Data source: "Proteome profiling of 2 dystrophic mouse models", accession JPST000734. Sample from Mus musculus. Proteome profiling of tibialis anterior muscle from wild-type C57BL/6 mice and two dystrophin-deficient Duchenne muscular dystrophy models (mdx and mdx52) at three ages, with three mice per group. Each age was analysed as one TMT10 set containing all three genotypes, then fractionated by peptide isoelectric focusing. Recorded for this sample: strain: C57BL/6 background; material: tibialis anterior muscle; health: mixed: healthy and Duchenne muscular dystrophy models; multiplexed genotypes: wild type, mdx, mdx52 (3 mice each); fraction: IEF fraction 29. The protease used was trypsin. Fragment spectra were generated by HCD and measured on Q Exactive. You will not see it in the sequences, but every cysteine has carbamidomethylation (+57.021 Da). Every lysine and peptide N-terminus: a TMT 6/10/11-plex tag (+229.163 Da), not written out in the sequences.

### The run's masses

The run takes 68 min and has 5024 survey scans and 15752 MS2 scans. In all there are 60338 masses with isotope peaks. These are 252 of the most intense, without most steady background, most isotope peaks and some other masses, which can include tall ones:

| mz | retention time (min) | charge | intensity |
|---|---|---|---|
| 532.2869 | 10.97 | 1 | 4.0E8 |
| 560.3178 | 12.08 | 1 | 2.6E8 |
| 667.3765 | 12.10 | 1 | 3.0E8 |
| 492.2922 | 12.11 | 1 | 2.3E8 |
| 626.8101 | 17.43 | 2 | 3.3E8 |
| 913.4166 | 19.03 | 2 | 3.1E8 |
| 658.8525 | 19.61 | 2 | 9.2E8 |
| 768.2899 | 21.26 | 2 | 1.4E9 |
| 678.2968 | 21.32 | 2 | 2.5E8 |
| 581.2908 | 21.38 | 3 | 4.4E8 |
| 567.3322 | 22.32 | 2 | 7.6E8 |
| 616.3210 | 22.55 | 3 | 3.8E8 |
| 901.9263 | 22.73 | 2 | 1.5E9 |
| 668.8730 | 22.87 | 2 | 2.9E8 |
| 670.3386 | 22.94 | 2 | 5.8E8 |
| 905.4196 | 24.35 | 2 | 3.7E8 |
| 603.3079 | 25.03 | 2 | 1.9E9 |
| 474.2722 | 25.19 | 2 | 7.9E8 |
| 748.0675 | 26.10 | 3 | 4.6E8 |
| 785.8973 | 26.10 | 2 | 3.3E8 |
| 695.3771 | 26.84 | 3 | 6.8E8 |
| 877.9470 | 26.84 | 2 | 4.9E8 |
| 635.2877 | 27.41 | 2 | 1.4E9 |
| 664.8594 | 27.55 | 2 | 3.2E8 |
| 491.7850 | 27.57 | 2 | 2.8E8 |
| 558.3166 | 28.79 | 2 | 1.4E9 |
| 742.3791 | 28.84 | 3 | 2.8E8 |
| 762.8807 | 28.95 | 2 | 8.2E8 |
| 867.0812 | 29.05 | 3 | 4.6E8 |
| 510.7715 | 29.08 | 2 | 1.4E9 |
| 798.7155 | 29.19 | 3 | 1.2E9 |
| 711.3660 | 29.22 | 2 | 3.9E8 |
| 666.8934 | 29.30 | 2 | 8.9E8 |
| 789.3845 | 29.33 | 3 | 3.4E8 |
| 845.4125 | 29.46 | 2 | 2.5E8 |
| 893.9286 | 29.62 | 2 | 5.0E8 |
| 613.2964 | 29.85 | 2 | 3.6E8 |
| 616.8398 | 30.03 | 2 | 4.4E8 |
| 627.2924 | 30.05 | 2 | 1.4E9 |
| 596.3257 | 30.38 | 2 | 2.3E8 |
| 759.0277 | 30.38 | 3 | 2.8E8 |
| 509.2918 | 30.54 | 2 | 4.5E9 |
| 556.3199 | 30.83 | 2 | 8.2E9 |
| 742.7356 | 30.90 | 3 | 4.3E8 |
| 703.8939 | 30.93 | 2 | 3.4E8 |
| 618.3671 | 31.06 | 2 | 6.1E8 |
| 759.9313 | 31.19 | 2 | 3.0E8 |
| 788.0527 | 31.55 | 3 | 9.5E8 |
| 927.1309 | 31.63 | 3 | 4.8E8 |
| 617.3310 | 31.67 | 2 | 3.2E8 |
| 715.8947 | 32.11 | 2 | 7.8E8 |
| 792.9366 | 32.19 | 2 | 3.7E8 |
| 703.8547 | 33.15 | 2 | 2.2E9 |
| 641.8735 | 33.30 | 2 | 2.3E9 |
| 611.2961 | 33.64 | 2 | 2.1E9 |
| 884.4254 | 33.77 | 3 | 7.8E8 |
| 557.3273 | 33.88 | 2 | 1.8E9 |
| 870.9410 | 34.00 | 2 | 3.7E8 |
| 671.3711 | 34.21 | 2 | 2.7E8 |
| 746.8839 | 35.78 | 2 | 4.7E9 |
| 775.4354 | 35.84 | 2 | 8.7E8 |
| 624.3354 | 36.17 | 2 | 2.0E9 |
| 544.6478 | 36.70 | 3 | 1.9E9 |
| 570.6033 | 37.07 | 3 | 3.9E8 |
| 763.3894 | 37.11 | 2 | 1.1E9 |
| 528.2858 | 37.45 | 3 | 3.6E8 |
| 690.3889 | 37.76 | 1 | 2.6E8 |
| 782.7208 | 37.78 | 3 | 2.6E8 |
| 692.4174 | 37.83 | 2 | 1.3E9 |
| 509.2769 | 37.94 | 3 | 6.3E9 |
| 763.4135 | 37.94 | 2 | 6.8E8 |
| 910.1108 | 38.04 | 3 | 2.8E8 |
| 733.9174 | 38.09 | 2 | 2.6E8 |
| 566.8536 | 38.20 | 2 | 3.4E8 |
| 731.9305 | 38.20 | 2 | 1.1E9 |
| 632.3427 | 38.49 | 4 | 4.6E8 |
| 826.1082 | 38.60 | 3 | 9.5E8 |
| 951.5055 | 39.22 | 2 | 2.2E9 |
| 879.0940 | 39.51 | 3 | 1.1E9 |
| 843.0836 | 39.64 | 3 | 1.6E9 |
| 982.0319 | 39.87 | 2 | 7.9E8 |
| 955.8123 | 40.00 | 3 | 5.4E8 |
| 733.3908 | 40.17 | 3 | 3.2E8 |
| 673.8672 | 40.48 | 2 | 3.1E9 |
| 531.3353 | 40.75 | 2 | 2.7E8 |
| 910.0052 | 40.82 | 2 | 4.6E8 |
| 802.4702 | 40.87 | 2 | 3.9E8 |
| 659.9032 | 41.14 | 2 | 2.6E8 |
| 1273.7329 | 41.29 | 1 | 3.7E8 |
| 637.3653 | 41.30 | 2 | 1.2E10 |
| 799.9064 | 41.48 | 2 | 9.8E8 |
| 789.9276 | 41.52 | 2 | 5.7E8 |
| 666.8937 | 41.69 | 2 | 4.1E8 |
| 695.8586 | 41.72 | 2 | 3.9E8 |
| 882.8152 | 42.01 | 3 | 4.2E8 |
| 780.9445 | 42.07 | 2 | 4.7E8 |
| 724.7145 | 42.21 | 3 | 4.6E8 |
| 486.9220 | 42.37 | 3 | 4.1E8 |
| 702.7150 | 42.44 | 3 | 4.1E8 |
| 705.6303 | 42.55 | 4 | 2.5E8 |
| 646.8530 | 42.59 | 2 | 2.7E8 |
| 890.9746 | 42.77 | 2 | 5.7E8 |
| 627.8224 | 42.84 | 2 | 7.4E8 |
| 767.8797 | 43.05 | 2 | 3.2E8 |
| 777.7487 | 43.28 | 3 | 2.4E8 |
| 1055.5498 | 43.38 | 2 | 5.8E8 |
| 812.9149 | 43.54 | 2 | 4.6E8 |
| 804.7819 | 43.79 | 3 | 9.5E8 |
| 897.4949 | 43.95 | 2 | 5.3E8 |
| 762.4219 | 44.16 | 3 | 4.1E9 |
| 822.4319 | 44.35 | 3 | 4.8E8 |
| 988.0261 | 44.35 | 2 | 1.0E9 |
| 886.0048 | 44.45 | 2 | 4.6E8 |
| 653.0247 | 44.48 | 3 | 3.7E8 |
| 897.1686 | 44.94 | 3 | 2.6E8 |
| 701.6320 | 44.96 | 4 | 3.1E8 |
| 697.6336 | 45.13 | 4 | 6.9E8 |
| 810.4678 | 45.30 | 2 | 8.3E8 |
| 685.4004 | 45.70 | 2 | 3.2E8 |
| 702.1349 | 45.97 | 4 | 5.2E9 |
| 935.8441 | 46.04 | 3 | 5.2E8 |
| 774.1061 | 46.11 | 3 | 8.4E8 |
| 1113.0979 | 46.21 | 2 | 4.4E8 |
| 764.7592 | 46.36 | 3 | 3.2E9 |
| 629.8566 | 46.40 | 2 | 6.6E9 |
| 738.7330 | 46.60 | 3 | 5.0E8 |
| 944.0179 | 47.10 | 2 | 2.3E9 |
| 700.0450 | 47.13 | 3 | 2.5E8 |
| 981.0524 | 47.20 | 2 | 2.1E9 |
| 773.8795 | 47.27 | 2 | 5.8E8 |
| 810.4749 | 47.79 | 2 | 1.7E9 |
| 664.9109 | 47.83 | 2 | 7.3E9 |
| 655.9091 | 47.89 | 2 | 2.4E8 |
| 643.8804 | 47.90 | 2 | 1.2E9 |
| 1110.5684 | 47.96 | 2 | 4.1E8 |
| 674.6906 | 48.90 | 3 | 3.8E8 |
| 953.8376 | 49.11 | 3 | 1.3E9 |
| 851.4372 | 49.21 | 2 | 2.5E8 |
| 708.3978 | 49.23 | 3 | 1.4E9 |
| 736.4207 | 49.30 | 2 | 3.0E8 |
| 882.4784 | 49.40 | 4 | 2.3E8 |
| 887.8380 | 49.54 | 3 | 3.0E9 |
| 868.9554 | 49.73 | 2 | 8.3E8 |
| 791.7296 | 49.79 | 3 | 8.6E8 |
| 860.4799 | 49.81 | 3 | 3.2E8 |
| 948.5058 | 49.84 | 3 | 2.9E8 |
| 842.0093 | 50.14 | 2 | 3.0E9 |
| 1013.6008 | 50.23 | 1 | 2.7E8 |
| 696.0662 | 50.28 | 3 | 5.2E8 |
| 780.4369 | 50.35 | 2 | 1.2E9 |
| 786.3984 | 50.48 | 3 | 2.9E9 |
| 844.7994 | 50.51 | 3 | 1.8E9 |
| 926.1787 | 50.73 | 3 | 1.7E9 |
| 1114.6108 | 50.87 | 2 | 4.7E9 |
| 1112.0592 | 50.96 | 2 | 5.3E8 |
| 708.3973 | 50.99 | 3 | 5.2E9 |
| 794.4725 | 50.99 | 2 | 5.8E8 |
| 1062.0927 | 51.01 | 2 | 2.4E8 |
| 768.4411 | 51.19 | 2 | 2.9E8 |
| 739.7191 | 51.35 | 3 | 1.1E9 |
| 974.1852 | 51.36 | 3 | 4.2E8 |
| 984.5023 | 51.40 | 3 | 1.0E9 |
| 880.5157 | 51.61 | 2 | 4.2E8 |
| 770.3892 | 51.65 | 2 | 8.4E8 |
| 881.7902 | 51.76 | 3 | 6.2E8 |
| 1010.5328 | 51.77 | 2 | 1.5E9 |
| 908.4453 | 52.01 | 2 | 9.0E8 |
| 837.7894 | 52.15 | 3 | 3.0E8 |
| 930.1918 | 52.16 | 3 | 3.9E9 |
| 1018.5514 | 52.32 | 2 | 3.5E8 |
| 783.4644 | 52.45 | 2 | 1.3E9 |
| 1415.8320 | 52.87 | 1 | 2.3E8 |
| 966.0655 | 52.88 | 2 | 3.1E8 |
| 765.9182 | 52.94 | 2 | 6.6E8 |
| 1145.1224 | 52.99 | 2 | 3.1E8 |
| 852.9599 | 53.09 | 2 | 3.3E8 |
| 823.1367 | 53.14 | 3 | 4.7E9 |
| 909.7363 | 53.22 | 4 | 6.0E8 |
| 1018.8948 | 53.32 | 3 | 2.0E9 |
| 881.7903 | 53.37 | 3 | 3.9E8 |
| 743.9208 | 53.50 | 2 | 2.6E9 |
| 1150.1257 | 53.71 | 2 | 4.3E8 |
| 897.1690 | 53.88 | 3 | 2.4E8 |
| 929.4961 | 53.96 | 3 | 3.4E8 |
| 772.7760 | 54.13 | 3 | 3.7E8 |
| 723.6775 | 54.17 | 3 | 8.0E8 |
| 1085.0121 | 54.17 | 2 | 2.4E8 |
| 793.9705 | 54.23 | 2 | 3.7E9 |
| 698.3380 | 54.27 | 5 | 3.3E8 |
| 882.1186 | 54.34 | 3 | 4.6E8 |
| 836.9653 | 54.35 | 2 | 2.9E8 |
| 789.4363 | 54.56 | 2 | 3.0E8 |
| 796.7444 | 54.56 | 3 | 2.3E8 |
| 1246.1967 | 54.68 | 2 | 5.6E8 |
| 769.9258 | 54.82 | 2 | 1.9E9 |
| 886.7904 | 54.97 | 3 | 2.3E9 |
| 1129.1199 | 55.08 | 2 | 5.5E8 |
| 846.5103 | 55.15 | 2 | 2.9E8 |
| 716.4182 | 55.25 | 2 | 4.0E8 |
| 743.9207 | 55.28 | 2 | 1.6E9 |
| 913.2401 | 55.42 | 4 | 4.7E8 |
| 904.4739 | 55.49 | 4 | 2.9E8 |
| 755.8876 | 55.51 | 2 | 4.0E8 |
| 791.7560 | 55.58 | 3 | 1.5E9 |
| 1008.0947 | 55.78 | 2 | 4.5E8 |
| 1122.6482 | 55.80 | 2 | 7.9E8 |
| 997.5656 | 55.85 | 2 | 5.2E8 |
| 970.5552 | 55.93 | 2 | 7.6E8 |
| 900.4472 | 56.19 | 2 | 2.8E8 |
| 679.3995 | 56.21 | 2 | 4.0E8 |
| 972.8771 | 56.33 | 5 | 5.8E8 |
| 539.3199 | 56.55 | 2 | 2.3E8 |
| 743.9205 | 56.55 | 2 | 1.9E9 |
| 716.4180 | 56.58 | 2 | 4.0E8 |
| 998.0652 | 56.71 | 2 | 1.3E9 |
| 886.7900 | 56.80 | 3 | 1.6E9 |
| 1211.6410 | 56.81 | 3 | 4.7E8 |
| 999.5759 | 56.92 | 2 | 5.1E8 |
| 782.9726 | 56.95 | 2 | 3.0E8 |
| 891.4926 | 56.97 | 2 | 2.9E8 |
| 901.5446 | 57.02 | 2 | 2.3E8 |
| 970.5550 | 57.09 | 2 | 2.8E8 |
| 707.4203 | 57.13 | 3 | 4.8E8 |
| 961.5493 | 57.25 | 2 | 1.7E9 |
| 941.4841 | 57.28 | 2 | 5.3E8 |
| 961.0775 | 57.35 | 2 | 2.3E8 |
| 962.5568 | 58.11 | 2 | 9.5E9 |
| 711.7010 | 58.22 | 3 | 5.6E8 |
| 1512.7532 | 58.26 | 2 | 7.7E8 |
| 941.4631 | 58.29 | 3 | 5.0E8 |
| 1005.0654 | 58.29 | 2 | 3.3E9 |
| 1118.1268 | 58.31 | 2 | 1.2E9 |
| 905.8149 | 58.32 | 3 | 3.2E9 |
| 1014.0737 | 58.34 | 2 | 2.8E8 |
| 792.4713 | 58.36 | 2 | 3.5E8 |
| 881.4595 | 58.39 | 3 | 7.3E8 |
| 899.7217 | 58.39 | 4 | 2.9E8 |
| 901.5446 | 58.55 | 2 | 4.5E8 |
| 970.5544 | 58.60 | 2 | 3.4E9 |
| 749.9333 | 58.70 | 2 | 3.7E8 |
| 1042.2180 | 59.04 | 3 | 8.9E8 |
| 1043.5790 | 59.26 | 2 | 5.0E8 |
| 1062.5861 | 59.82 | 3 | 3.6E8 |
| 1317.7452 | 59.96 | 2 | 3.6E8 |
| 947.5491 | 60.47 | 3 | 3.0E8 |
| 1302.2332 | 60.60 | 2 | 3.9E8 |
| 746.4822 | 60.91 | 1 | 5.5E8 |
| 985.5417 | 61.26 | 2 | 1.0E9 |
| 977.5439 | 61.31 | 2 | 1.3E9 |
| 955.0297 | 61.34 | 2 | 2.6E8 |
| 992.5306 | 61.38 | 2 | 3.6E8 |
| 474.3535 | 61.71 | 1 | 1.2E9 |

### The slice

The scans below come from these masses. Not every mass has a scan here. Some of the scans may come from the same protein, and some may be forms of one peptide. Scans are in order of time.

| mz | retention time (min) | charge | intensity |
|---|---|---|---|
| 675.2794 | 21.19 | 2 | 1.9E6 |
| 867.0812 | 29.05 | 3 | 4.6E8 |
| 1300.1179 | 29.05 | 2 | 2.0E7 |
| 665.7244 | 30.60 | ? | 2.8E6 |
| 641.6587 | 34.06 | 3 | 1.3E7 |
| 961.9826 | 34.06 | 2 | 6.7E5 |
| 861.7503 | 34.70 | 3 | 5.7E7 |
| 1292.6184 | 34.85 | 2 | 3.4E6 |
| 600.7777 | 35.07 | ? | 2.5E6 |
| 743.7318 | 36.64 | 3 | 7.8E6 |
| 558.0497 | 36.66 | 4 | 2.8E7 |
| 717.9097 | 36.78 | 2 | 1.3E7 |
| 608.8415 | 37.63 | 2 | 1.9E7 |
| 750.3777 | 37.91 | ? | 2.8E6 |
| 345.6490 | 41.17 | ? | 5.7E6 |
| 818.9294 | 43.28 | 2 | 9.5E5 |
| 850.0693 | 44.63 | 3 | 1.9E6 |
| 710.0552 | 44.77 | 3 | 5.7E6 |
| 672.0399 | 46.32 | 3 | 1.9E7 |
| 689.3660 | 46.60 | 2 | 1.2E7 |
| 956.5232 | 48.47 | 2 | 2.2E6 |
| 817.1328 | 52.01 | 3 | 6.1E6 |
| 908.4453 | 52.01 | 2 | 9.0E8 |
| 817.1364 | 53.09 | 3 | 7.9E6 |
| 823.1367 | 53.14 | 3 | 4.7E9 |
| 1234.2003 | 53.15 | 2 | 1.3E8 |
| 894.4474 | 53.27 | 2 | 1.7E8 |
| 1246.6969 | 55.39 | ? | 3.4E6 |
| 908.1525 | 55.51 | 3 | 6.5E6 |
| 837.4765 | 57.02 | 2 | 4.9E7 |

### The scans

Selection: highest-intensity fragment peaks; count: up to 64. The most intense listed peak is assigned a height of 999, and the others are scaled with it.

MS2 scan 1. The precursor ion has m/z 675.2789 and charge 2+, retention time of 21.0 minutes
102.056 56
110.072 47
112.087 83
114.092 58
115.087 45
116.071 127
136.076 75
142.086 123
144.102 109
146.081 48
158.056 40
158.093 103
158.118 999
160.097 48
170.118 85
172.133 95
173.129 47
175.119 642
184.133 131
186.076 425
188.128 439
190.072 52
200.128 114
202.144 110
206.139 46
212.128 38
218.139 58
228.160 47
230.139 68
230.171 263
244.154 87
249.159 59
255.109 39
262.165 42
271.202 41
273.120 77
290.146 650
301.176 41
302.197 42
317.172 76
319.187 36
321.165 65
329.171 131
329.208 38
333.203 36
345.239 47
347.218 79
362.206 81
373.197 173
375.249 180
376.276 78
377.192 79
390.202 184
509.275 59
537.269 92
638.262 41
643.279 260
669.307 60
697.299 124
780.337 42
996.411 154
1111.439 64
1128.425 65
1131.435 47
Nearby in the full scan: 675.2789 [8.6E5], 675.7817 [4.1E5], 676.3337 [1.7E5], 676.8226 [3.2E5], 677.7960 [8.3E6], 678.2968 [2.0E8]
Interpreted peaks:
* 175.119 = y1
* 290.146 = y2
* 390.202 = b1
* 537.269 = b2
* 697.299 = b3
* 158.093 = y1-17
* 273.120 = y2-17
* 780.337 = b4-64
* 996.411 = b6-64
* 1111.439 = b7-64
* 362.206 = a1
* 509.275 = a2
* 669.307 = a3
* 643.279 = precursor-64^2
* 112.087 = immonium R-17
* 230.171 = cleaved tag
Peptide candidates:
1. CFCM(ox)TDDR | 95%
Protein: Ankyrin-3 (Ank3, G5E8K5)

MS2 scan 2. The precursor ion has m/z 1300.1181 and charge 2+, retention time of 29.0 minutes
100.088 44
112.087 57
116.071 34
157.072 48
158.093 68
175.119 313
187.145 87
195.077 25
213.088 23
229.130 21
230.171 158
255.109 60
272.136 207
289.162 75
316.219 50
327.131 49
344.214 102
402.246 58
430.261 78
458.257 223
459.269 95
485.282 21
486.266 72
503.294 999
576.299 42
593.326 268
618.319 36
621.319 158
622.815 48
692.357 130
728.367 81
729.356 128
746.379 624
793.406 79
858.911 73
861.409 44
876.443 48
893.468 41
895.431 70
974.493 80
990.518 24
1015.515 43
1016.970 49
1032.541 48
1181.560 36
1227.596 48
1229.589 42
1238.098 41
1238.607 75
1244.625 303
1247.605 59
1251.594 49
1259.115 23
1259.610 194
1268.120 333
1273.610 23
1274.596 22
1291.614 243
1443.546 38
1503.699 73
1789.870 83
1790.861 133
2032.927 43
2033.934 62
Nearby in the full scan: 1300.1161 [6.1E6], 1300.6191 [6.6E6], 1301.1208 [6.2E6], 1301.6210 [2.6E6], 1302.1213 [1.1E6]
Interpreted peaks:
* 175.119 = y1
* 289.162 = y2
* 402.246 = y3
* 503.294 = y4
* 618.319 = y5
* 746.379 = y6
* 861.409 = y7
* 974.493 = y8
* 1291.614 = y11
* 1503.699 = y13
* 344.214 = b1
* 458.257 = b2
* 621.319 = b3
* 692.357 = b4
* 793.406 = b5
* 158.093 = y1-17
* 272.136 = y2-17
* 485.282 = y4-18
* 486.266 = y4-17
* 728.367 = y6-18
* 729.356 = y6-17
* 1273.610 = y11-18
* 1274.596 = y11-17
* 876.443 = b6-64
* 1032.541 = b7-64
* 1244.625 = b9-64
* 316.219 = a1
* 430.261 = a2
* 593.326 = a3
* 1268.120 = precursor-64^2
* 213.088 = internal PD
* 112.087 = immonium R-17
* 230.171 = cleaved tag
Peptide candidates:
1. NNYATM(ox)RPDSTEIDQDTINR | 99%
Protein: Collagen alpha-2(VI) chain (Col6a2, Q02788)

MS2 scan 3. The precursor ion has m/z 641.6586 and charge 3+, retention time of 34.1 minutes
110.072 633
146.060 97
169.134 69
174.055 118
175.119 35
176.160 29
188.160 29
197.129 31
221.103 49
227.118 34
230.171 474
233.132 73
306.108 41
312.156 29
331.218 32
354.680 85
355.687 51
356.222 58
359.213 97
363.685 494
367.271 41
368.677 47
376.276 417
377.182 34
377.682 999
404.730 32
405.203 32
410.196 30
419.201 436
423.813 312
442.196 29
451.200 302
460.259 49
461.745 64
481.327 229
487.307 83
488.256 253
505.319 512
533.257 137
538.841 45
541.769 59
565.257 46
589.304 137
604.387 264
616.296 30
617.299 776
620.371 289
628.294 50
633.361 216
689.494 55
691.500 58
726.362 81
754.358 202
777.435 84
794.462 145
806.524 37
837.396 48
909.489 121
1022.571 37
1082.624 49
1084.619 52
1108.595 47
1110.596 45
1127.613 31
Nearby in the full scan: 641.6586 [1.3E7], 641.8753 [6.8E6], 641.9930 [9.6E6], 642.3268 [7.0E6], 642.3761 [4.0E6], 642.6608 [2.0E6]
Interpreted peaks:
* 376.276 = y1
* 505.319 = y2
* 604.387 = y3
* 794.462 = y4
* 909.489 = y5
* 1022.571 = y6
* 359.213 = b1
* 488.256 = b2
* 617.299 = b3
* 754.358 = b4
* 377.682 = b4^2
* 451.200 = b5^2
* 565.257 = b7^2
* 487.307 = y2-18
* 777.435 = y4-17
* 368.677 = b4-18^2
* 837.396 = b5-64
* 442.196 = b5-18^2
* 331.218 = a1
* 460.259 = a2
* 589.304 = a3
* 726.362 = a4
* 306.108 = internal DW(kyn)
* 110.072 = immonium H
* 230.171 = cleaved tag
Peptide candidates:
1. EEEHM(ox)IDW(kyn)VEK | 90%
Protein: ATP synthase peripheral stalk subunit b, mitochondrial (Atp5pb, Q9CQQ7)

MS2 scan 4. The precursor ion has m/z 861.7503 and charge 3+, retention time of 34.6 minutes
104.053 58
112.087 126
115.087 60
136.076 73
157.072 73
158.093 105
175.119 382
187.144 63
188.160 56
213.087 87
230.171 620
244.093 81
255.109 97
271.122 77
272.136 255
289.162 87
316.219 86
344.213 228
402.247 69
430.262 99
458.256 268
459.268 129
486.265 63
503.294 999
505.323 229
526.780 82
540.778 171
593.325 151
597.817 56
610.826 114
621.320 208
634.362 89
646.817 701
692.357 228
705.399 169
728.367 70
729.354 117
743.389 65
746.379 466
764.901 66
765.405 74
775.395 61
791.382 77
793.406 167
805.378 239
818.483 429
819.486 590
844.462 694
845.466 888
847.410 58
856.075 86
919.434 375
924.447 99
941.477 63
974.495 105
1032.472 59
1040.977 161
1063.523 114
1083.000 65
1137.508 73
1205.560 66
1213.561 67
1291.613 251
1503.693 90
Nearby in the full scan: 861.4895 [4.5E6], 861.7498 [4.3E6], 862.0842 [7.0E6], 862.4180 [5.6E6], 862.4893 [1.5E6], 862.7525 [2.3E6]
Compared with scan 2, this peptide measures about 15.99 Da lighter. The peaks in common include that scan's y1, y2, y3, y4, y6, y8, y11 and y13.
Interpreted peaks:
* 175.119 = y1
* 289.162 = y2
* 402.247 = y3
* 503.294 = y4
* 746.379 = y6
* 974.495 = y8
* 1291.613 = y11
* 1503.693 = y13
* 344.213 = b1
* 458.256 = b2
* 621.320 = b3
* 692.357 = b4
* 793.406 = b5
* 924.447 = b6
* 540.778 = b7^2
* 646.817 = b9^2
* 805.378 = b12^2
* 919.434 = b14^2
* 1040.977 = b16^2
* 158.093 = y1-17
* 272.136 = y2-17
* 486.265 = y4-17
* 728.367 = y6-18
* 729.354 = y6-17
* 775.395 = b5-18
* 1063.523 = b7-17
* 1032.472 = b16-17^2
* 316.219 = a1
* 430.262 = a2
* 593.325 = a3
* 765.405 = a5
* 856.075 = precursor-17^3
* 213.087 = internal PD
* 244.093 = internal DQ
* 104.053 = immonium M
* 112.087 = immonium R-17
* 136.076 = immonium Y
* 230.171 = cleaved tag
Peptide candidates:
1. NNYATMRPDSTEIDQDTINR | 99%
Protein: Collagen alpha-2(VI) chain (Col6a2, Q02788)

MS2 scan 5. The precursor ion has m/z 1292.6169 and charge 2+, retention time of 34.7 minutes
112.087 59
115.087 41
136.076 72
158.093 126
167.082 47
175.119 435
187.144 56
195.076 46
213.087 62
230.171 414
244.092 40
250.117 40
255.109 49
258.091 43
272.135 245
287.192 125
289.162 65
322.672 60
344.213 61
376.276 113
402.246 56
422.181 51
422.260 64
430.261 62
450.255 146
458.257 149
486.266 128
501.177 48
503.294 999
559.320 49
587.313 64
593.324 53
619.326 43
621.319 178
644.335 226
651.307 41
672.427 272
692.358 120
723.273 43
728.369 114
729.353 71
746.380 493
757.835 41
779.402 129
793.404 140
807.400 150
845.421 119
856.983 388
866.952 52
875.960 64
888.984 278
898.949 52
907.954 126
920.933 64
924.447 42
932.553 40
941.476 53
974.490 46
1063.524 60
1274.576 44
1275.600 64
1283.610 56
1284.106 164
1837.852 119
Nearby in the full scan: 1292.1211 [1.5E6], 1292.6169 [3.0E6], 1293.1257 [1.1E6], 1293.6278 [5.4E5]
Interpreted peaks:
* 175.119 = y1
* 289.162 = y2
* 402.246 = y3
* 503.294 = y4
* 746.380 = y6
* 974.490 = y8
* 344.213 = b1
* 458.257 = b2
* 621.319 = b3
* 692.358 = b4
* 793.404 = b5
* 924.447 = b6
* 1837.852 = b14
* 158.093 = y1-17
* 272.135 = y2-17
* 486.266 = y4-17
* 728.369 = y6-18
* 729.353 = y6-17
* 1274.576 = y11-17
* 1063.524 = b7-17
* 1275.600 = b9-17
* 430.261 = a2
* 593.324 = a3
* 1283.610 = precursor-17^2
* 213.087 = internal PD
* 244.092 = internal DQ
* 112.087 = immonium R-17
* 136.076 = immonium Y
* 230.171 = cleaved tag
* 1284.106 = precursor-17^2 M+1
Peptide candidates:
1. NNYATMRPDSTEIDQDTINR via the M+1 peak | 99%
Protein: Collagen alpha-2(VI) chain (Col6a2, Q02788)

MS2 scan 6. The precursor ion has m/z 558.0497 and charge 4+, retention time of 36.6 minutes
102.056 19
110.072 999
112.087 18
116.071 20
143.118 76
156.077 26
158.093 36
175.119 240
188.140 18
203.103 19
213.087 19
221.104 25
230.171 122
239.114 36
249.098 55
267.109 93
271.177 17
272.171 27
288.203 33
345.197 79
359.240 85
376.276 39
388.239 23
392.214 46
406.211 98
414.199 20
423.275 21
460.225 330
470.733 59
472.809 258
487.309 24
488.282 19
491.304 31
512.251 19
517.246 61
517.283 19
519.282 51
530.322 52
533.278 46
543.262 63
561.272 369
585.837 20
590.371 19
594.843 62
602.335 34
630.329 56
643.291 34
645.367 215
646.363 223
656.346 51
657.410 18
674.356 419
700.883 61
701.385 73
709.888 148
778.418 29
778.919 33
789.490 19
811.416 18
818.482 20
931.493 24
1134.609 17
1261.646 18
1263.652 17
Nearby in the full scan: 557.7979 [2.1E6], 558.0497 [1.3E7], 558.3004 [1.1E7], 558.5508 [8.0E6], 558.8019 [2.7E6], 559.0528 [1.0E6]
Interpreted peaks:
* 175.119 = y1
* 288.203 = y2
* 359.240 = y3
* 488.282 = y4
* 423.275 = y5^2
* 472.809 = y6^2
* 530.322 = y7^2
* 594.843 = y8^2
* 645.367 = y9^2
* 709.888 = y10^2
* 778.418 = y11^2
* 519.282 = y11^3
* 345.197 = b1
* 460.225 = b2
* 561.272 = b3
* 674.356 = b4
* 811.416 = b5
* 406.211 = b5^2
* 470.733 = b6^2
* 643.291 = b9^2
* 158.093 = y1-17
* 271.177 = y2-17
* 585.837 = y8-18^2
* 700.883 = y10-18^2
* 543.262 = b3-18
* 656.346 = b4-18
* 512.251 = b7-18^2
* 533.278 = a3
* 646.363 = a4
* 239.114 = internal HE-28
* 249.098 = internal HE-18
* 267.109 = internal HE
* 487.309 = internal KE
* 657.410 = internal VKEA
* 102.056 = immonium E
* 110.072 = immonium H
* 112.087 = immonium R-17
* 230.171 = cleaved tag
* 701.385 = y10-18^2 M+1
* 778.919 = y11^2 M+1
Peptide candidates:
1. DDTLHETEDVKEAIR | 99%
Protein: Cytochrome b-c1 complex subunit 7 (Uqcrb, Q9D855)

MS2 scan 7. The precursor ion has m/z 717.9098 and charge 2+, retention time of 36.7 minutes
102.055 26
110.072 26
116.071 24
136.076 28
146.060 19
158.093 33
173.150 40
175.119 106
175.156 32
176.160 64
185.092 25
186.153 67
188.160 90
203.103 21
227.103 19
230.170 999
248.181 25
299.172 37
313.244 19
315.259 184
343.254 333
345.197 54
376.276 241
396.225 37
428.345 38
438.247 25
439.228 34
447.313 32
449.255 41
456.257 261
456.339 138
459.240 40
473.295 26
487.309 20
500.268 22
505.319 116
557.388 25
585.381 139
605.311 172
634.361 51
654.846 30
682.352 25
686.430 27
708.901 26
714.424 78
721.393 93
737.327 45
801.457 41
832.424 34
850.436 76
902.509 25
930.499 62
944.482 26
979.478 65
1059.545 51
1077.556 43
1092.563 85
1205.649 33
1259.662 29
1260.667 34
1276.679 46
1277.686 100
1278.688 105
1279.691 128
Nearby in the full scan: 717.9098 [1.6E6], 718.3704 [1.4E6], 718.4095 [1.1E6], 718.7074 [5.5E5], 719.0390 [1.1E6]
Interpreted peaks:
* 376.276 = y1
* 505.319 = y2
* 634.361 = y3
* 721.393 = y4
* 850.436 = y5
* 979.478 = y6
* 1092.563 = y7
* 343.254 = b1
* 456.339 = b2
* 585.381 = b3
* 714.424 = b4
* 801.457 = b5
* 930.499 = b6
* 1059.545 = b7
* 487.309 = y2-18
* 832.424 = y5-18
* 315.259 = a1
* 428.345 = a2
* 557.388 = a3
* 686.430 = a4
* 902.509 = a6
* 708.901 = precursor-18^2
* 102.055 = immonium E
* 230.170 = cleaved tag
Peptide candidates:
1. LLEESEEK | 99%
Protein: MCG1034862 (Pigbos1, A0A5F8MPY0)

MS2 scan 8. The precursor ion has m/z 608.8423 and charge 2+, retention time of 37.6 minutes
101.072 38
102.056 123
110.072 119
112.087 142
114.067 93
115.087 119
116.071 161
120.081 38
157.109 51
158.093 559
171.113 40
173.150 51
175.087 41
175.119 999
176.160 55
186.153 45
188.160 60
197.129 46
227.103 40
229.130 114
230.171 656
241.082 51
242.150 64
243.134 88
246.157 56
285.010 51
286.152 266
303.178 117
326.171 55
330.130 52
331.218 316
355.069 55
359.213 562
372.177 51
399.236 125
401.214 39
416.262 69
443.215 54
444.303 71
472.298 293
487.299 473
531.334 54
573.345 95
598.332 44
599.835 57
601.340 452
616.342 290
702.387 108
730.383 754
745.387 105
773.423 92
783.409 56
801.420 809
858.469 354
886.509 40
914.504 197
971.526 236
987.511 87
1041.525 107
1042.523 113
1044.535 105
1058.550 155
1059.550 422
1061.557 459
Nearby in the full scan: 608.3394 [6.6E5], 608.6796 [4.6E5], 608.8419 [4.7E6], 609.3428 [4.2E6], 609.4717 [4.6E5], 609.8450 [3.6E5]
Interpreted peaks:
* 175.119 = y1
* 246.157 = y2
* 303.178 = y3
* 416.262 = y4
* 487.299 = y5
* 616.342 = y6
* 745.387 = y7
* 858.469 = y8
* 359.213 = b1
* 472.298 = b2
* 601.340 = b3
* 730.383 = b4
* 801.420 = b5
* 914.504 = b6
* 971.526 = b7
* 157.109 = y1-18
* 158.093 = y1-17
* 229.130 = y2-17
* 286.152 = y3-17
* 399.236 = y4-17
* 598.332 = y6-18
* 783.409 = b5-18
* 331.218 = a1
* 444.303 = a2
* 573.345 = a3
* 702.387 = a4
* 773.423 = a5
* 886.509 = a6
* 599.835 = precursor-18^2
* 171.113 = internal LG
* 242.150 = internal ALG
* 243.134 = internal LE
* 330.130 = internal EEA
* 372.177 = internal LEE
* 443.215 = internal LEEA
* 102.056 = immonium E
* 112.087 = immonium R-17
* 230.171 = cleaved tag
Peptide candidates:
1. ELEEALGAR | 99%
Protein: Synemin (Synm, Q70IV5)

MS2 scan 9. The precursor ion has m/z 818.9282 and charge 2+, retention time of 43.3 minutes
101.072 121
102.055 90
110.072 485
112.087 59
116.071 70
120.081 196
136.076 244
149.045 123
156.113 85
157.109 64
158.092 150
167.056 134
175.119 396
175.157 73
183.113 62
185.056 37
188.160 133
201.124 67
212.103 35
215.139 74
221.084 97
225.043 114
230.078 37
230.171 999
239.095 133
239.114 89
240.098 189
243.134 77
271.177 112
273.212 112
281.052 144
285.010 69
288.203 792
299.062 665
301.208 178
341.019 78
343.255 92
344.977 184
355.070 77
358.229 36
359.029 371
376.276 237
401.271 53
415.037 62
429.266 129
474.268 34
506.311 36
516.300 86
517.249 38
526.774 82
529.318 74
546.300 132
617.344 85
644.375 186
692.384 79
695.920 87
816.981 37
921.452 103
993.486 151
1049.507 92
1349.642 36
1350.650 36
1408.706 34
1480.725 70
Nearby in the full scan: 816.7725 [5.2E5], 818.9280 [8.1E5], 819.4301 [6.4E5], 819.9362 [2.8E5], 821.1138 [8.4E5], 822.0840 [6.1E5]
Interpreted peaks:
* 175.119 = y1
* 288.203 = y2
* 644.375 = y5
* 301.208 = b1
* 429.266 = b2
* 516.300 = b3
* 617.344 = b4
* 993.486 = b7
* 1349.642 = b10
* 157.109 = y1-18
* 158.092 = y1-17
* 271.177 = y2-17
* 273.212 = a1
* 401.271 = a2
* 101.072 = immonium Q
* 112.087 = immonium R-17
* 120.081 = immonium F
* 230.171 = cleaved tag
* 1350.650 = b10 M+1
Peptide candidates:
1. AQSTFNDLQDLR | 99%
Protein: Ras-related protein Rap-1A (Rap1a, P62835) (or a close relative)

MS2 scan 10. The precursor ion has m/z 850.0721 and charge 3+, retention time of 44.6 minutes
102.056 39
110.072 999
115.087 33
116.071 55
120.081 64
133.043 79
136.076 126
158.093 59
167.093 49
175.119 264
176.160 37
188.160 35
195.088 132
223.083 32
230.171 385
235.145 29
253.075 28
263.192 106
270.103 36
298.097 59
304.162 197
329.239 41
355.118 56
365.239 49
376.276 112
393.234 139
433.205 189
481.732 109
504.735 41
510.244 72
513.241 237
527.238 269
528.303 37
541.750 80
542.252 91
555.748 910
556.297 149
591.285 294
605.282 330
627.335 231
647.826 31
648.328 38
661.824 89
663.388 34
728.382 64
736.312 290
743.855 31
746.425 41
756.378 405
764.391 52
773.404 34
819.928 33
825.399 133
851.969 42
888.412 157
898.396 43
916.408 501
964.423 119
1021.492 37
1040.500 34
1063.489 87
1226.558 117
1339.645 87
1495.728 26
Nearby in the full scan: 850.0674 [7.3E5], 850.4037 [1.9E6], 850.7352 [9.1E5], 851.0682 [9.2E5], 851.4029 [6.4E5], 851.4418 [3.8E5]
Interpreted peaks:
* 175.119 = y1
* 304.162 = y2
* 433.205 = y3
* 736.312 = y6
* 964.423 = y8
* 1063.489 = y9
* 1226.558 = y10
* 1339.645 = y11
* 1495.728 = y13
* 393.234 = b1
* 556.297 = b2
* 627.335 = b3
* 756.378 = b4
* 916.408 = b5
* 527.238 = b6^2
* 555.748 = b7^2
* 605.282 = b8^2
* 661.824 = b9^2
* 158.093 = y1-17
* 898.396 = b5-18
* 365.239 = a1
* 528.303 = a2
* 728.382 = a4
* 888.412 = a5
* 167.093 = internal HG-28
* 195.088 = internal HG
* 270.103 = internal CH-28
* 298.097 = internal CH
* 355.118 = internal CHG
* 102.056 = immonium E
* 110.072 = immonium H
* 133.043 = immonium C(cam)
* 136.076 = immonium Y
* 230.171 = cleaved tag
Peptide candidates:
1. YYAECHGVIYVIDSTDEER | 99%
Protein: ADP-ribosylation factor-related protein 1 (Arfrp1, Q8BXL7)

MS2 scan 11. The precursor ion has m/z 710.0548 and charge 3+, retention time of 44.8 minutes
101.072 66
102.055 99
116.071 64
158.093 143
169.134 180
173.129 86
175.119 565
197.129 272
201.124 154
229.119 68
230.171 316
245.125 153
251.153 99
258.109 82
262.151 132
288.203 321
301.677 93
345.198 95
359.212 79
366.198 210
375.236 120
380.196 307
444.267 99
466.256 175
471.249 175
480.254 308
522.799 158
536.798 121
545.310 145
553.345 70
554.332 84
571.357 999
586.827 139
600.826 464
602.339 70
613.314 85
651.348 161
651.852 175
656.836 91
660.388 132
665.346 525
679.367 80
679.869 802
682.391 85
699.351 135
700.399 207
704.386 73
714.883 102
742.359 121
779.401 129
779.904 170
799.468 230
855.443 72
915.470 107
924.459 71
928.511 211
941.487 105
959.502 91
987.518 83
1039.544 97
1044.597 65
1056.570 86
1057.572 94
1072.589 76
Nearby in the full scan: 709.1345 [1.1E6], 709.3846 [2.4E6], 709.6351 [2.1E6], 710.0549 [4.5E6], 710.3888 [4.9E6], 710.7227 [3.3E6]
Interpreted peaks:
* 175.119 = y1
* 262.151 = y2
* 375.236 = y3
* 571.357 = y5
* 700.399 = y6
* 799.468 = y7
* 928.511 = y8
* 1056.570 = y9
* 345.198 = b1
* 251.153 = b2^2
* 380.196 = b4^2
* 959.502 = b6
* 480.254 = b6^2
* 1072.589 = b7
* 536.798 = b7^2
* 600.826 = b8^2
* 665.346 = b9^2
* 714.883 = b10^2
* 779.401 = b11^2
* 158.093 = y1-17
* 245.125 = y2-17
* 553.345 = y5-18
* 554.332 = y5-17
* 682.391 = y6-18
* 1039.544 = y9-17
* 613.314 = b3-17
* 742.359 = b4-17
* 855.443 = b5-17
* 941.487 = b6-18
* 471.249 = b6-18^2
* 656.836 = b9-17^2
* 1044.597 = a7
* 169.134 = internal PV-28
* 173.129 = internal IS-28
* 197.129 = internal PV
* 201.124 = internal IS
* 229.119 = internal EV
* 258.109 = internal QE
* 101.072 = immonium Q
* 102.055 = immonium E
* 230.171 = cleaved tag
* 779.904 = b11^2 M+1
* 1057.572 = y9 M+1
Peptide candidates:
1. DREEISLQEVEPVISR | 99%
Protein: Torsin-2A (Tor2a, Q8R1J9)

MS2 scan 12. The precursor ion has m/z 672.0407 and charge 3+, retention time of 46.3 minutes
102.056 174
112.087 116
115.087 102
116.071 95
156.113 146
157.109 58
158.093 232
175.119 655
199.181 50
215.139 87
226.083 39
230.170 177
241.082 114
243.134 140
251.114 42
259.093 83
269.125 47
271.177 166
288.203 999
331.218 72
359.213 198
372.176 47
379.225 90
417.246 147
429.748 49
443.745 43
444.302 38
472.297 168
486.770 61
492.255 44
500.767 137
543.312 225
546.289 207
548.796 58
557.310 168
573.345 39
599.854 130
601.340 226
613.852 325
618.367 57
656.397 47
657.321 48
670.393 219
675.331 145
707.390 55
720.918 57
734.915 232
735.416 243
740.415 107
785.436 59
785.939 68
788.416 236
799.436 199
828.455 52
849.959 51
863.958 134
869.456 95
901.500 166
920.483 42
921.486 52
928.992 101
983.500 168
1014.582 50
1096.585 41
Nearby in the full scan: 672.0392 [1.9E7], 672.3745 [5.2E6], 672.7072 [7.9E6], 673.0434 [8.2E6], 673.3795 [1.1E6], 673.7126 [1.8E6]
Interpreted peaks:
* 175.119 = y1
* 288.203 = y2
* 417.246 = y3
* 546.289 = y4
* 675.331 = y5
* 788.416 = y6
* 901.500 = y7
* 1014.582 = y8
* 707.390 = y11^2
* 828.455 = y13^2
* 359.213 = b1
* 472.297 = b2
* 601.340 = b3
* 379.225 = b4^2
* 443.745 = b5^2
* 500.767 = b6^2
* 557.310 = b7^2
* 613.852 = b8^2
* 670.393 = b9^2
* 734.915 = b10^2
* 799.436 = b11^2
* 863.958 = b12^2
* 157.109 = y1-18
* 158.093 = y1-17
* 271.177 = y2-17
* 657.321 = y5-18
* 740.415 = b4-17
* 869.456 = b5-17
* 983.500 = b6-17
* 492.255 = b6-17^2
* 1096.585 = b7-17
* 548.796 = b7-17^2
* 331.218 = a1
* 444.302 = a2
* 573.345 = a3
* 215.139 = internal LE-28
* 241.082 = internal EE-18
* 243.134 = internal LE
* 259.093 = internal EE
* 372.176 = internal LEE
* 102.056 = immonium E
* 112.087 = immonium R-17
* 230.170 = cleaved tag
* 735.416 = b10^2 M+1
Peptide candidates:
1. ELERENLLLEEELR | 99%
Protein: Synemin (Synm, Q70IV5)

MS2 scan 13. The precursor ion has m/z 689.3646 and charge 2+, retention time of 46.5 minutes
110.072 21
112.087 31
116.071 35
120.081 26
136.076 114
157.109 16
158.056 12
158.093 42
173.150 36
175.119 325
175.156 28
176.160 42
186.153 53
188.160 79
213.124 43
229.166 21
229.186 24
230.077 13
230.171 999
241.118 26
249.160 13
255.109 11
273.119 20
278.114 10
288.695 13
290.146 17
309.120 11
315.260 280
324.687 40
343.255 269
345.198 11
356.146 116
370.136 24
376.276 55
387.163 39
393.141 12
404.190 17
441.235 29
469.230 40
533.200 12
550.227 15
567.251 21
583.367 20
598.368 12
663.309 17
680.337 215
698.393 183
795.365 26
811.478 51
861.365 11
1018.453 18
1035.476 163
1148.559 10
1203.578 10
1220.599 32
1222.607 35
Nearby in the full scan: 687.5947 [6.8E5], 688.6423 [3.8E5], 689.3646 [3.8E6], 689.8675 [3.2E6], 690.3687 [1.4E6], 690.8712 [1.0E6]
Interpreted peaks:
* 175.119 = y1
* 290.146 = y2
* 404.190 = y3
* 567.251 = y4
* 680.337 = y5
* 795.365 = y6
* 1035.476 = y8
* 343.255 = b1
* 583.367 = b3
* 698.393 = b4
* 811.478 = b5
* 157.109 = y1-18
* 158.093 = y1-17
* 273.119 = y2-17
* 387.163 = y3-17
* 550.227 = y4-17
* 663.309 = y5-17
* 1018.453 = y8-17
* 315.260 = a1
* 213.124 = internal PE(me)-28
* 230.077 = internal ND
* 241.118 = internal PE(me)
* 278.114 = internal YN
* 356.146 = internal PE(me)D
* 393.141 = internal YND
* 469.230 = internal PE(me)DL
* 112.087 = immonium R-17
* 136.076 = immonium Y
* 230.171 = cleaved tag
Peptide candidates:
1. LPE(me)DLYNDR | 85%
Protein: Cytochrome b-c1 complex subunit 7 (Uqcrb, Q9D855)

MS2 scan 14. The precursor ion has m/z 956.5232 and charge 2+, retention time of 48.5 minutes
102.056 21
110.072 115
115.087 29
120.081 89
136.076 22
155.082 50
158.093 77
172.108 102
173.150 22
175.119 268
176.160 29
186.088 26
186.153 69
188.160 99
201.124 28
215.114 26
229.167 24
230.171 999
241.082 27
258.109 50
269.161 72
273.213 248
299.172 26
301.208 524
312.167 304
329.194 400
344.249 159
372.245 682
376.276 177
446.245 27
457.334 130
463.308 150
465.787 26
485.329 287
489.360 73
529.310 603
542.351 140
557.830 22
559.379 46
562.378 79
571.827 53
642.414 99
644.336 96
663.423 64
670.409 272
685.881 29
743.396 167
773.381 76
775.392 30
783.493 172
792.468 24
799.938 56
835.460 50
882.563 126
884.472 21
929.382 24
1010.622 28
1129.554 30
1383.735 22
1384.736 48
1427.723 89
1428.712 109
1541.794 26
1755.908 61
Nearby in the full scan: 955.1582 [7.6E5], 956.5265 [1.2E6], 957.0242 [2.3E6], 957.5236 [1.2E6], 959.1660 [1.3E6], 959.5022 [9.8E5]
Interpreted peaks:
* 175.119 = y1
* 329.194 = y3
* 529.310 = y5
* 644.336 = y6
* 773.381 = y7
* 1129.554 = y10
* 1427.723 = y13
* 301.208 = b1
* 372.245 = b2
* 485.329 = b3
* 542.351 = b4
* 670.409 = b5
* 783.493 = b6
* 882.563 = b7
* 1010.622 = b8
* 1383.735 = b11
* 158.093 = y1-17
* 215.114 = y2-17
* 312.167 = y3-17
* 273.213 = a1
* 344.249 = a2
* 457.334 = a3
* 642.414 = a5
* 155.082 = internal PG
* 186.088 = internal GQ
* 201.124 = internal SI
* 258.109 = internal QE
* 299.172 = internal IGQ
* 102.056 = immonium E
* 230.171 = cleaved tag
Peptide candidates:
1. AAIGQLVQEEDSIPGR | 99%
Protein: Fibronectin type III domain-containing protein 1 (Fndc1, A0A6I8MWX0)

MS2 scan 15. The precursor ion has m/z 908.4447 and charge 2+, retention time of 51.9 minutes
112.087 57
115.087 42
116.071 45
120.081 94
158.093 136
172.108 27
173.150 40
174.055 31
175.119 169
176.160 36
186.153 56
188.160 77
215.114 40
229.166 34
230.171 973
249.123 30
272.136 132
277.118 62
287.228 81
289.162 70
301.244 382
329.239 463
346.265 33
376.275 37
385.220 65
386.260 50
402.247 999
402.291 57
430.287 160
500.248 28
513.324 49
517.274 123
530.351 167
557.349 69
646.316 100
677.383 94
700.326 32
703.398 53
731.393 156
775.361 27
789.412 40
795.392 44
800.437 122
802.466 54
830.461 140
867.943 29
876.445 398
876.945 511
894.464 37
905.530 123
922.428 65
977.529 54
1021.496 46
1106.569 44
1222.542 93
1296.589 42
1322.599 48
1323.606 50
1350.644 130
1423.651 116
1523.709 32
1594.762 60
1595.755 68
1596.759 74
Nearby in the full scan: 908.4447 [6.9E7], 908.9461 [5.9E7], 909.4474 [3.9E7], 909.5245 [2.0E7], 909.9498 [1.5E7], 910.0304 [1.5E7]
Interpreted peaks:
* 175.119 = y1
* 289.162 = y3
* 402.247 = y4
* 517.274 = y5
* 646.316 = y6
* 775.361 = y7
* 922.428 = y8
* 1021.496 = y9
* 329.239 = b1
* 430.287 = b2
* 795.392 = b4
* 894.464 = b5
* 158.093 = y1-17
* 215.114 = y2-17
* 272.136 = y3-17
* 385.220 = y4-17
* 500.248 = y5-17
* 1222.542 = y10-17
* 1322.599 = y11-64
* 1423.651 = y12-64
* 513.324 = b3-64
* 731.393 = b4-64
* 830.461 = b5-64
* 876.445 = b5-18
* 977.529 = b6-64
* 1106.569 = b7-64
* 1350.644 = b9-64
* 301.244 = a1
* 402.291 = a2
* 249.123 = internal FE-28
* 277.118 = internal FE
* 112.087 = immonium R-17
* 120.081 = immonium F
* 230.171 = cleaved tag
* 1323.606 = y11-64 M+1
Peptide candidates:
1. VTM(ox)W(diox)VFEEDIGGR | 90%
Protein: Glycerol-3-phosphate dehydrogenase [NAD(+)], cytoplasmic (Gpd1, P13707)

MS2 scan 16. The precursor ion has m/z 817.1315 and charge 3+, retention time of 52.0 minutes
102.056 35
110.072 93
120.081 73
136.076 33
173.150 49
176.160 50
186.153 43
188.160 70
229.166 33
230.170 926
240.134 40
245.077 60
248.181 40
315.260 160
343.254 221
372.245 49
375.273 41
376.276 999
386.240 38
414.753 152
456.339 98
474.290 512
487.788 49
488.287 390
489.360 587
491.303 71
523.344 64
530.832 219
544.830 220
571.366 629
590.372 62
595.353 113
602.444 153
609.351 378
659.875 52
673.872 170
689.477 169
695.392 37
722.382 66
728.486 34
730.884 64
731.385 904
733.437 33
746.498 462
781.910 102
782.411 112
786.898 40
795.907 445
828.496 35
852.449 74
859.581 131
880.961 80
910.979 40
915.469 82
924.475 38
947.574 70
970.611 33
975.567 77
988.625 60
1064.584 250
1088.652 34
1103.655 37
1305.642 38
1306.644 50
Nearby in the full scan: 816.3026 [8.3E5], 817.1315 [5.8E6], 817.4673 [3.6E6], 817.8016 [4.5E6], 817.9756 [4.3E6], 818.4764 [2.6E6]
Interpreted peaks:
* 376.276 = y1
* 489.360 = y2
* 602.444 = y3
* 689.477 = y4
* 746.498 = y5
* 859.581 = y6
* 988.625 = y7
* 1103.655 = y8
* 386.240 = b3^2
* 828.496 = b4
* 414.753 = b4^2
* 975.567 = b5
* 488.287 = b5^2
* 1088.652 = b6
* 544.830 = b6^2
* 609.351 = b7^2
* 673.872 = b8^2
* 731.385 = b9^2
* 795.907 = b10^2
* 852.449 = b11^2
* 880.961 = b12^2
* 924.475 = b13^2
* 728.486 = y5-18
* 970.611 = y7-18
* 722.382 = b9-18^2
* 786.898 = b10-18^2
* 915.469 = b13-18^2
* 947.574 = a5
* 245.077 = internal ED
* 102.056 = immonium E
* 120.081 = immonium F
* 230.170 = cleaved tag
Peptide candidates:
1. D(-h2o)KSGFIEEDELGSILK | 65%
2. DKS(-h2o)GFIEEDELGSILK | 25%
Localization is not certain.
Protein: Parvalbumin alpha (Pvalb, P32848)

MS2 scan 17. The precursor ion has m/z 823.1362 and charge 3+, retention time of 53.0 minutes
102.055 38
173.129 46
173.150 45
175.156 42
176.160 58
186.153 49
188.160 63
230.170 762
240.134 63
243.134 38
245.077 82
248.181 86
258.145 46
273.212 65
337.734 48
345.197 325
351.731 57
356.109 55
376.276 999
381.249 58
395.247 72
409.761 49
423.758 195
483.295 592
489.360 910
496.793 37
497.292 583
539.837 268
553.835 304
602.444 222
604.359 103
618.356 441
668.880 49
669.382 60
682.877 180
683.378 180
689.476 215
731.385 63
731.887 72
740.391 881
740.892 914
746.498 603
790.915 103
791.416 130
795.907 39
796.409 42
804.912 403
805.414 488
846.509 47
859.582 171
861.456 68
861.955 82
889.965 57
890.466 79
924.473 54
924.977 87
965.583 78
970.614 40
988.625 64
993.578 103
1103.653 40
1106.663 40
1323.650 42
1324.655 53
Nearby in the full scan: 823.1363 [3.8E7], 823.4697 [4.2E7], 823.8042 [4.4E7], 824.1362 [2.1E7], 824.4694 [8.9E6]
Interpreted peaks:
* 376.276 = y1
* 489.360 = y2
* 602.444 = y3
* 689.476 = y4
* 746.498 = y5
* 859.582 = y6
* 988.625 = y7
* 1103.653 = y8
* 345.197 = b1
* 351.731 = b2^2
* 395.247 = b3^2
* 846.509 = b4
* 423.758 = b4^2
* 993.578 = b5
* 497.292 = b5^2
* 1106.663 = b6
* 553.835 = b6^2
* 618.356 = b7^2
* 682.877 = b8^2
* 740.391 = b9^2
* 804.912 = b10^2
* 861.456 = b11^2
* 889.965 = b12^2
* 970.614 = y7-18
* 731.385 = b9-18^2
* 795.907 = b10-18^2
* 924.473 = b13-18^2
* 965.583 = a5
* 240.134 = internal LGS-18
* 243.134 = internal IE
* 245.077 = internal ED
* 258.145 = internal LGS
* 102.055 = immonium E
* 230.170 = cleaved tag
* 683.378 = b8^2 M+1
* 731.887 = b9-18^2 M+1
* 740.892 = b9^2 M+1
* 796.409 = b10-18^2 M+1
* 805.414 = b10^2 M+1
* 861.955 = b11^2 M+1
* 890.466 = b12^2 M+1
* 924.977 = b13-18^2 M+1
Peptide candidates:
1. DKSGFIEEDELGSILK | 99%
Protein: Parvalbumin alpha (Pvalb, P32848)

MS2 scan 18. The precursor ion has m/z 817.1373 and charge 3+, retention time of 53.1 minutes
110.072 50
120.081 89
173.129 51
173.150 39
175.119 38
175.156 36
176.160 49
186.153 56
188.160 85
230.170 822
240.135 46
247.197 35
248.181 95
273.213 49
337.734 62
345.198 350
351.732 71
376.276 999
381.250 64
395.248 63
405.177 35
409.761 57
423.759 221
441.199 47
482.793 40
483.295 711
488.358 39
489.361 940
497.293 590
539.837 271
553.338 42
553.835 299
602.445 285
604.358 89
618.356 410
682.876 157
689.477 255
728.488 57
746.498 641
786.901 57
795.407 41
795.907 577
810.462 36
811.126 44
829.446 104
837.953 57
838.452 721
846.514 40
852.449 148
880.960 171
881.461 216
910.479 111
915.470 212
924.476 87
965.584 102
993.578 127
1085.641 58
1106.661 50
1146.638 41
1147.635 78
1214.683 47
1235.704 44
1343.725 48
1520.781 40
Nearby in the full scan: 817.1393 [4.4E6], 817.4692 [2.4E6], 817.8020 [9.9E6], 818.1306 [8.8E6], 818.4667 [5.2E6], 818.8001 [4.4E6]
Compared with scan 17, the neutral mass is about 18.00 Da lighter. Recurring here: scan 17's b6^2, b7^2, b8^2, y1, y2, y3, y4 and y5. Moved by the same mass, divided by the ion's charge: that scan's b10^2 to 795.907, b11^2 to 852.449, b12^2 to 880.960, y8 to 1085.641.
Interpreted peaks:
* 376.276 = y1
* 489.361 = y2
* 602.445 = y3
* 689.477 = y4
* 746.498 = y5
* 1085.641 = y8
* 1214.683 = y9
* 1343.725 = y10
* 345.198 = b1
* 351.732 = b2^2
* 395.248 = b3^2
* 846.514 = b4
* 423.759 = b4^2
* 993.578 = b5
* 497.293 = b5^2
* 1106.661 = b6
* 553.835 = b6^2
* 1235.704 = b7
* 618.356 = b7^2
* 682.876 = b8^2
* 795.907 = b10^2
* 852.449 = b11^2
* 880.960 = b12^2
* 924.476 = b13^2
* 728.488 = y5-18
* 786.901 = b10-18^2
* 915.470 = b13-18^2
* 965.584 = a5
* 811.126 = precursor-18^3
* 120.081 = immonium F
* 230.170 = cleaved tag
* 881.461 = b12^2 M+1
Peptide candidates:
1. DKSGFIEED(-h2o)ELGSILK | 75%
2. DKSGFIEEDE(-h2o)LGSILK | 15%
Localization is not certain.
Protein: Parvalbumin alpha (Pvalb, P32848)

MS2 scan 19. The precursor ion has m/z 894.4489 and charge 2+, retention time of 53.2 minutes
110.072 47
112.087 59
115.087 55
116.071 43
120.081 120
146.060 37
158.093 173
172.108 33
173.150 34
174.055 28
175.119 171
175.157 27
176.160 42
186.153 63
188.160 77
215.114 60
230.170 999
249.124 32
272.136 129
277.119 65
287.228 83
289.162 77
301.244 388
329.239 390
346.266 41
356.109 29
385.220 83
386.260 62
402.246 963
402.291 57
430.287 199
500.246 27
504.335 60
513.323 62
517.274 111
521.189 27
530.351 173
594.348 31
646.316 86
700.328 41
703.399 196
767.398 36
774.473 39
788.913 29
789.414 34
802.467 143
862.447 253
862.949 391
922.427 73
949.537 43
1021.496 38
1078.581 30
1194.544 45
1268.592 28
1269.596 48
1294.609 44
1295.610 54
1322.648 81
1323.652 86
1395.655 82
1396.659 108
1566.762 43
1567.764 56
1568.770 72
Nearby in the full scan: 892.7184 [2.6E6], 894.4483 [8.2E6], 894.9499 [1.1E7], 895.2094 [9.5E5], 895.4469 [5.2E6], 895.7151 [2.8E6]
Relative to scan 15, this peptide measures about 27.99 Da lighter. The peaks in common include scan 15's b2, y1, y3, y4, y5, y6, y8 and y9. Moved by the same mass: scan 15's b4 to 767.398.
Interpreted peaks:
* 175.119 = y1
* 289.162 = y3
* 402.246 = y4
* 517.274 = y5
* 646.316 = y6
* 922.427 = y8
* 1021.496 = y9
* 329.239 = b1
* 430.287 = b2
* 767.398 = b4
* 158.093 = y1-17
* 215.114 = y2-17
* 272.136 = y3-17
* 385.220 = y4-17
* 500.246 = y5-17
* 1194.544 = y10-17
* 1294.609 = y11-64
* 1395.655 = y12-64
* 513.323 = b3-64
* 703.399 = b4-64
* 802.467 = b5-64
* 949.537 = b6-64
* 1078.581 = b7-64
* 1322.648 = b9-64
* 301.244 = a1
* 402.291 = a2
* 862.447 = precursor-64^2
* 249.124 = internal FE-28
* 277.119 = internal FE
* 521.189 = internal FEED
* 112.087 = immonium R-17
* 120.081 = immonium F
* 230.170 = cleaved tag
* 862.949 = precursor-64^2 M+1
* 1295.610 = y11-64 M+1
* 1323.652 = b9-64 M+1
* 1396.659 = y12-64 M+1
Peptide candidates:
1. VTM(ox)W(kyn)VFEEDIGGR | 90%
Protein: Glycerol-3-phosphate dehydrogenase [NAD(+)], cytoplasmic (Gpd1, P13707)

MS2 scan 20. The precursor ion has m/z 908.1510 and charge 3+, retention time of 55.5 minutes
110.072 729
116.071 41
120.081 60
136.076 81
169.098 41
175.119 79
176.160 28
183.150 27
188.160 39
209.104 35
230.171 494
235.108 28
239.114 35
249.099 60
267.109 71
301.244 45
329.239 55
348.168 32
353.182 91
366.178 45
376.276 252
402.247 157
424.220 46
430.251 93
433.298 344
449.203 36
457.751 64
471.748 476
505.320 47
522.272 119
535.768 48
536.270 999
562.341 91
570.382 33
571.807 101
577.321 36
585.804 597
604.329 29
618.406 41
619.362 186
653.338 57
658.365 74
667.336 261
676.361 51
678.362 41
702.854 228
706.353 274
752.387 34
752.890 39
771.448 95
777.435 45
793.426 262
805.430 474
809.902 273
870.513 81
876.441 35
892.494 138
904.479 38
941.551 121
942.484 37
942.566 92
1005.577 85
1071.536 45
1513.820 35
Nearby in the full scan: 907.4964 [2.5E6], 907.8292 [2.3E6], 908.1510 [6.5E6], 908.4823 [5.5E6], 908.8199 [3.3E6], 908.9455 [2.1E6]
Interpreted peaks:
* 376.276 = y1
* 433.298 = y2
* 562.341 = y3
* 619.362 = y4
* 793.426 = y6
* 892.494 = y7
* 1005.577 = y8
* 430.251 = b2
* 577.321 = b3
* 805.430 = b5
* 942.484 = b6
* 471.748 = b6^2
* 1071.536 = b7
* 536.270 = b7^2
* 585.804 = b8^2
* 667.336 = b9^2
* 702.854 = b10^2
* 752.387 = b11^2
* 809.902 = b12^2
* 777.435 = a5
* 235.108 = internal YA
* 239.114 = internal HE-28
* 249.099 = internal HE-18
* 267.109 = internal HE
* 348.168 = internal EVH-18
* 366.178 = internal EVH
* 449.203 = internal YAVD
* 110.072 = immonium H
* 120.081 = immonium F
* 136.076 = immonium Y
* 230.171 = cleaved tag
* 752.890 = b11^2 M+1
Peptide candidates:
1. AEFEVHEVYAVDVLVSSGEGK | 99%
Protein: Proliferation-associated protein 2G4 (Pa2g4, P50580)

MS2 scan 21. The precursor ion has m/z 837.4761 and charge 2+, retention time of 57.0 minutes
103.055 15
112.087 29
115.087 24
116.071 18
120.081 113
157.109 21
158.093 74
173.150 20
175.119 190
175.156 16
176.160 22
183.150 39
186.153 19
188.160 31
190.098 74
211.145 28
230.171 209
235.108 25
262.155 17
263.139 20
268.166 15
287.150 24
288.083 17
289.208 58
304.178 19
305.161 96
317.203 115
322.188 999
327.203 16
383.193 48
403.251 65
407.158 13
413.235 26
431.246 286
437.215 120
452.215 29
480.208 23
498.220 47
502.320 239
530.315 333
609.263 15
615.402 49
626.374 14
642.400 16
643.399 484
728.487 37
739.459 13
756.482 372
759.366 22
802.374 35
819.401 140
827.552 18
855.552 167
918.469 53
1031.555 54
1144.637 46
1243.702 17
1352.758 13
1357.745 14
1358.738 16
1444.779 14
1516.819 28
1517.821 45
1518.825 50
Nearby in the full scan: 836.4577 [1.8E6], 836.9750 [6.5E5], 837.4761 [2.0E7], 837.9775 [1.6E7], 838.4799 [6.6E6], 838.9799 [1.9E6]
Interpreted peaks:
* 175.119 = y1
* 322.188 = y2
* 437.215 = y3
* 609.263 = y5
* 819.401 = y7
* 918.469 = y8
* 1031.555 = y9
* 1144.637 = y10
* 1243.702 = y11
* 1357.745 = y12
* 317.203 = b1
* 431.246 = b2
* 530.315 = b3
* 643.399 = b4
* 756.482 = b5
* 855.552 = b6
* 1352.758 = b11
* 157.109 = y1-18
* 158.093 = y1-17
* 304.178 = y2-18
* 305.161 = y2-17
* 802.374 = y7-17
* 413.235 = b2-18
* 626.374 = b4-17
* 739.459 = b5-17
* 289.208 = a1
* 403.251 = a2
* 502.320 = a3
* 615.402 = a4
* 728.487 = a5
* 827.552 = a6
* 183.150 = internal PL-28
* 211.145 = internal PL
* 268.166 = internal PLG
* 288.083 = internal GDD
* 327.203 = internal NVL
* 383.193 = internal PLGD
* 498.220 = internal PLGDD
* 112.087 = immonium R-17
* 120.081 = immonium F
* 230.171 = cleaved tag
* 1358.738 = y12 M+1
Peptide candidates:
1. SNVLLVPLGDDFR | 99%
Protein: Alpha-mannosidase 2x (Man2a2, Q8BRK9)

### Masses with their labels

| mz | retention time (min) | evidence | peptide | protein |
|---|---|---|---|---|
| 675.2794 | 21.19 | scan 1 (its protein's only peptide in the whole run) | CFCM(ox)TDDR | Ank3 (rests on one peptide) |
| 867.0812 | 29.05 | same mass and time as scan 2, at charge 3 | NNYATM(ox)RPDSTEIDQDTINR | Col6a2 |
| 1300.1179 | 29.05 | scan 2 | NNYATM(ox)RPDSTEIDQDTINR | Col6a2 |
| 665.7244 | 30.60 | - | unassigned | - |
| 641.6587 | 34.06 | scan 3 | EEEHM(ox)IDW(kyn)VEK | Atp5pb |
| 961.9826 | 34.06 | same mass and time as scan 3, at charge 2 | EEEHM(ox)IDW(kyn)VEK | Atp5pb |
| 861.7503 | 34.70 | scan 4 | NNYATMRPDSTEIDQDTINR | Col6a2 |
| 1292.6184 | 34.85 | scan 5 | NNYATMRPDSTEIDQDTINR via the M+1 peak | Col6a2 |
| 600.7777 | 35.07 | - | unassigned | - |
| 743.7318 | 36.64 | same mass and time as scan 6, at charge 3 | DDTLHETEDVKEAIR | Uqcrb |
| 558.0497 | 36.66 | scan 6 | DDTLHETEDVKEAIR | Uqcrb |
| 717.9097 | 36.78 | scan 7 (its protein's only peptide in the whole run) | LLEESEEK | Pigbos1 (rests on one peptide) |
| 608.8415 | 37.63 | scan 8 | ELEEALGAR | Synm |
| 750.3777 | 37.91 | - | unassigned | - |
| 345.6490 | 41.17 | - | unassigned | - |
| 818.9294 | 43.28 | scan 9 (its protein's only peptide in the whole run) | AQSTFNDLQDLR | Rap1a (or a close relative) (rests on one peptide) |
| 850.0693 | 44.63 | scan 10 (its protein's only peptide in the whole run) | YYAECHGVIYVIDSTDEER | Arfrp1 (rests on one peptide) |
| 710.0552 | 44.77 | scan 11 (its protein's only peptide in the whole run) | DREEISLQEVEPVISR | Tor2a (rests on one peptide) |
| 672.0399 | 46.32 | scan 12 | ELERENLLLEEELR | Synm |
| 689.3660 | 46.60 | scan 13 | LPE(me)DLYNDR | Uqcrb |
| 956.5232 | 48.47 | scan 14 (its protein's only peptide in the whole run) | AAIGQLVQEEDSIPGR | Fndc1 (rests on one peptide) |
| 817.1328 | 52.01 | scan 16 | D(-h2o)KSGFIEEDELGSILK (site uncertain) | Pvalb |
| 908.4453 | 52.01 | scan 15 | VTM(ox)W(diox)VFEEDIGGR | Gpd1 |
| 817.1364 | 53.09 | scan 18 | DKSGFIEED(-h2o)ELGSILK (site uncertain) | Pvalb |
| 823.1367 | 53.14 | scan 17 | DKSGFIEEDELGSILK | Pvalb |
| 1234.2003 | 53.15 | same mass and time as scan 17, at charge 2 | DKSGFIEEDELGSILK | Pvalb |
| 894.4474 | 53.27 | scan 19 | VTM(ox)W(kyn)VFEEDIGGR | Gpd1 |
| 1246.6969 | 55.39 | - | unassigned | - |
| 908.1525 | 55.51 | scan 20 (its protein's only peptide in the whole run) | AEFEVHEVYAVDVLVSSGEGK | Pa2g4 (rests on one peptide) |
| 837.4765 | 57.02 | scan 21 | SNVLLVPLGDDFR | Man2a2 |

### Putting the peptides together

- Scans 6 and 13: 2 peptides of Cytochrome b-c1 complex subunit 7 (Uqcrb, Q9D855). These scans cover residues 35-49 and 51-59 of its 111 residues.
- Scans 8 and 12: 2 peptides of Synemin (Synm, Q70IV5). These scans cover residues 31-44 and 119-127 of its 1561 residues.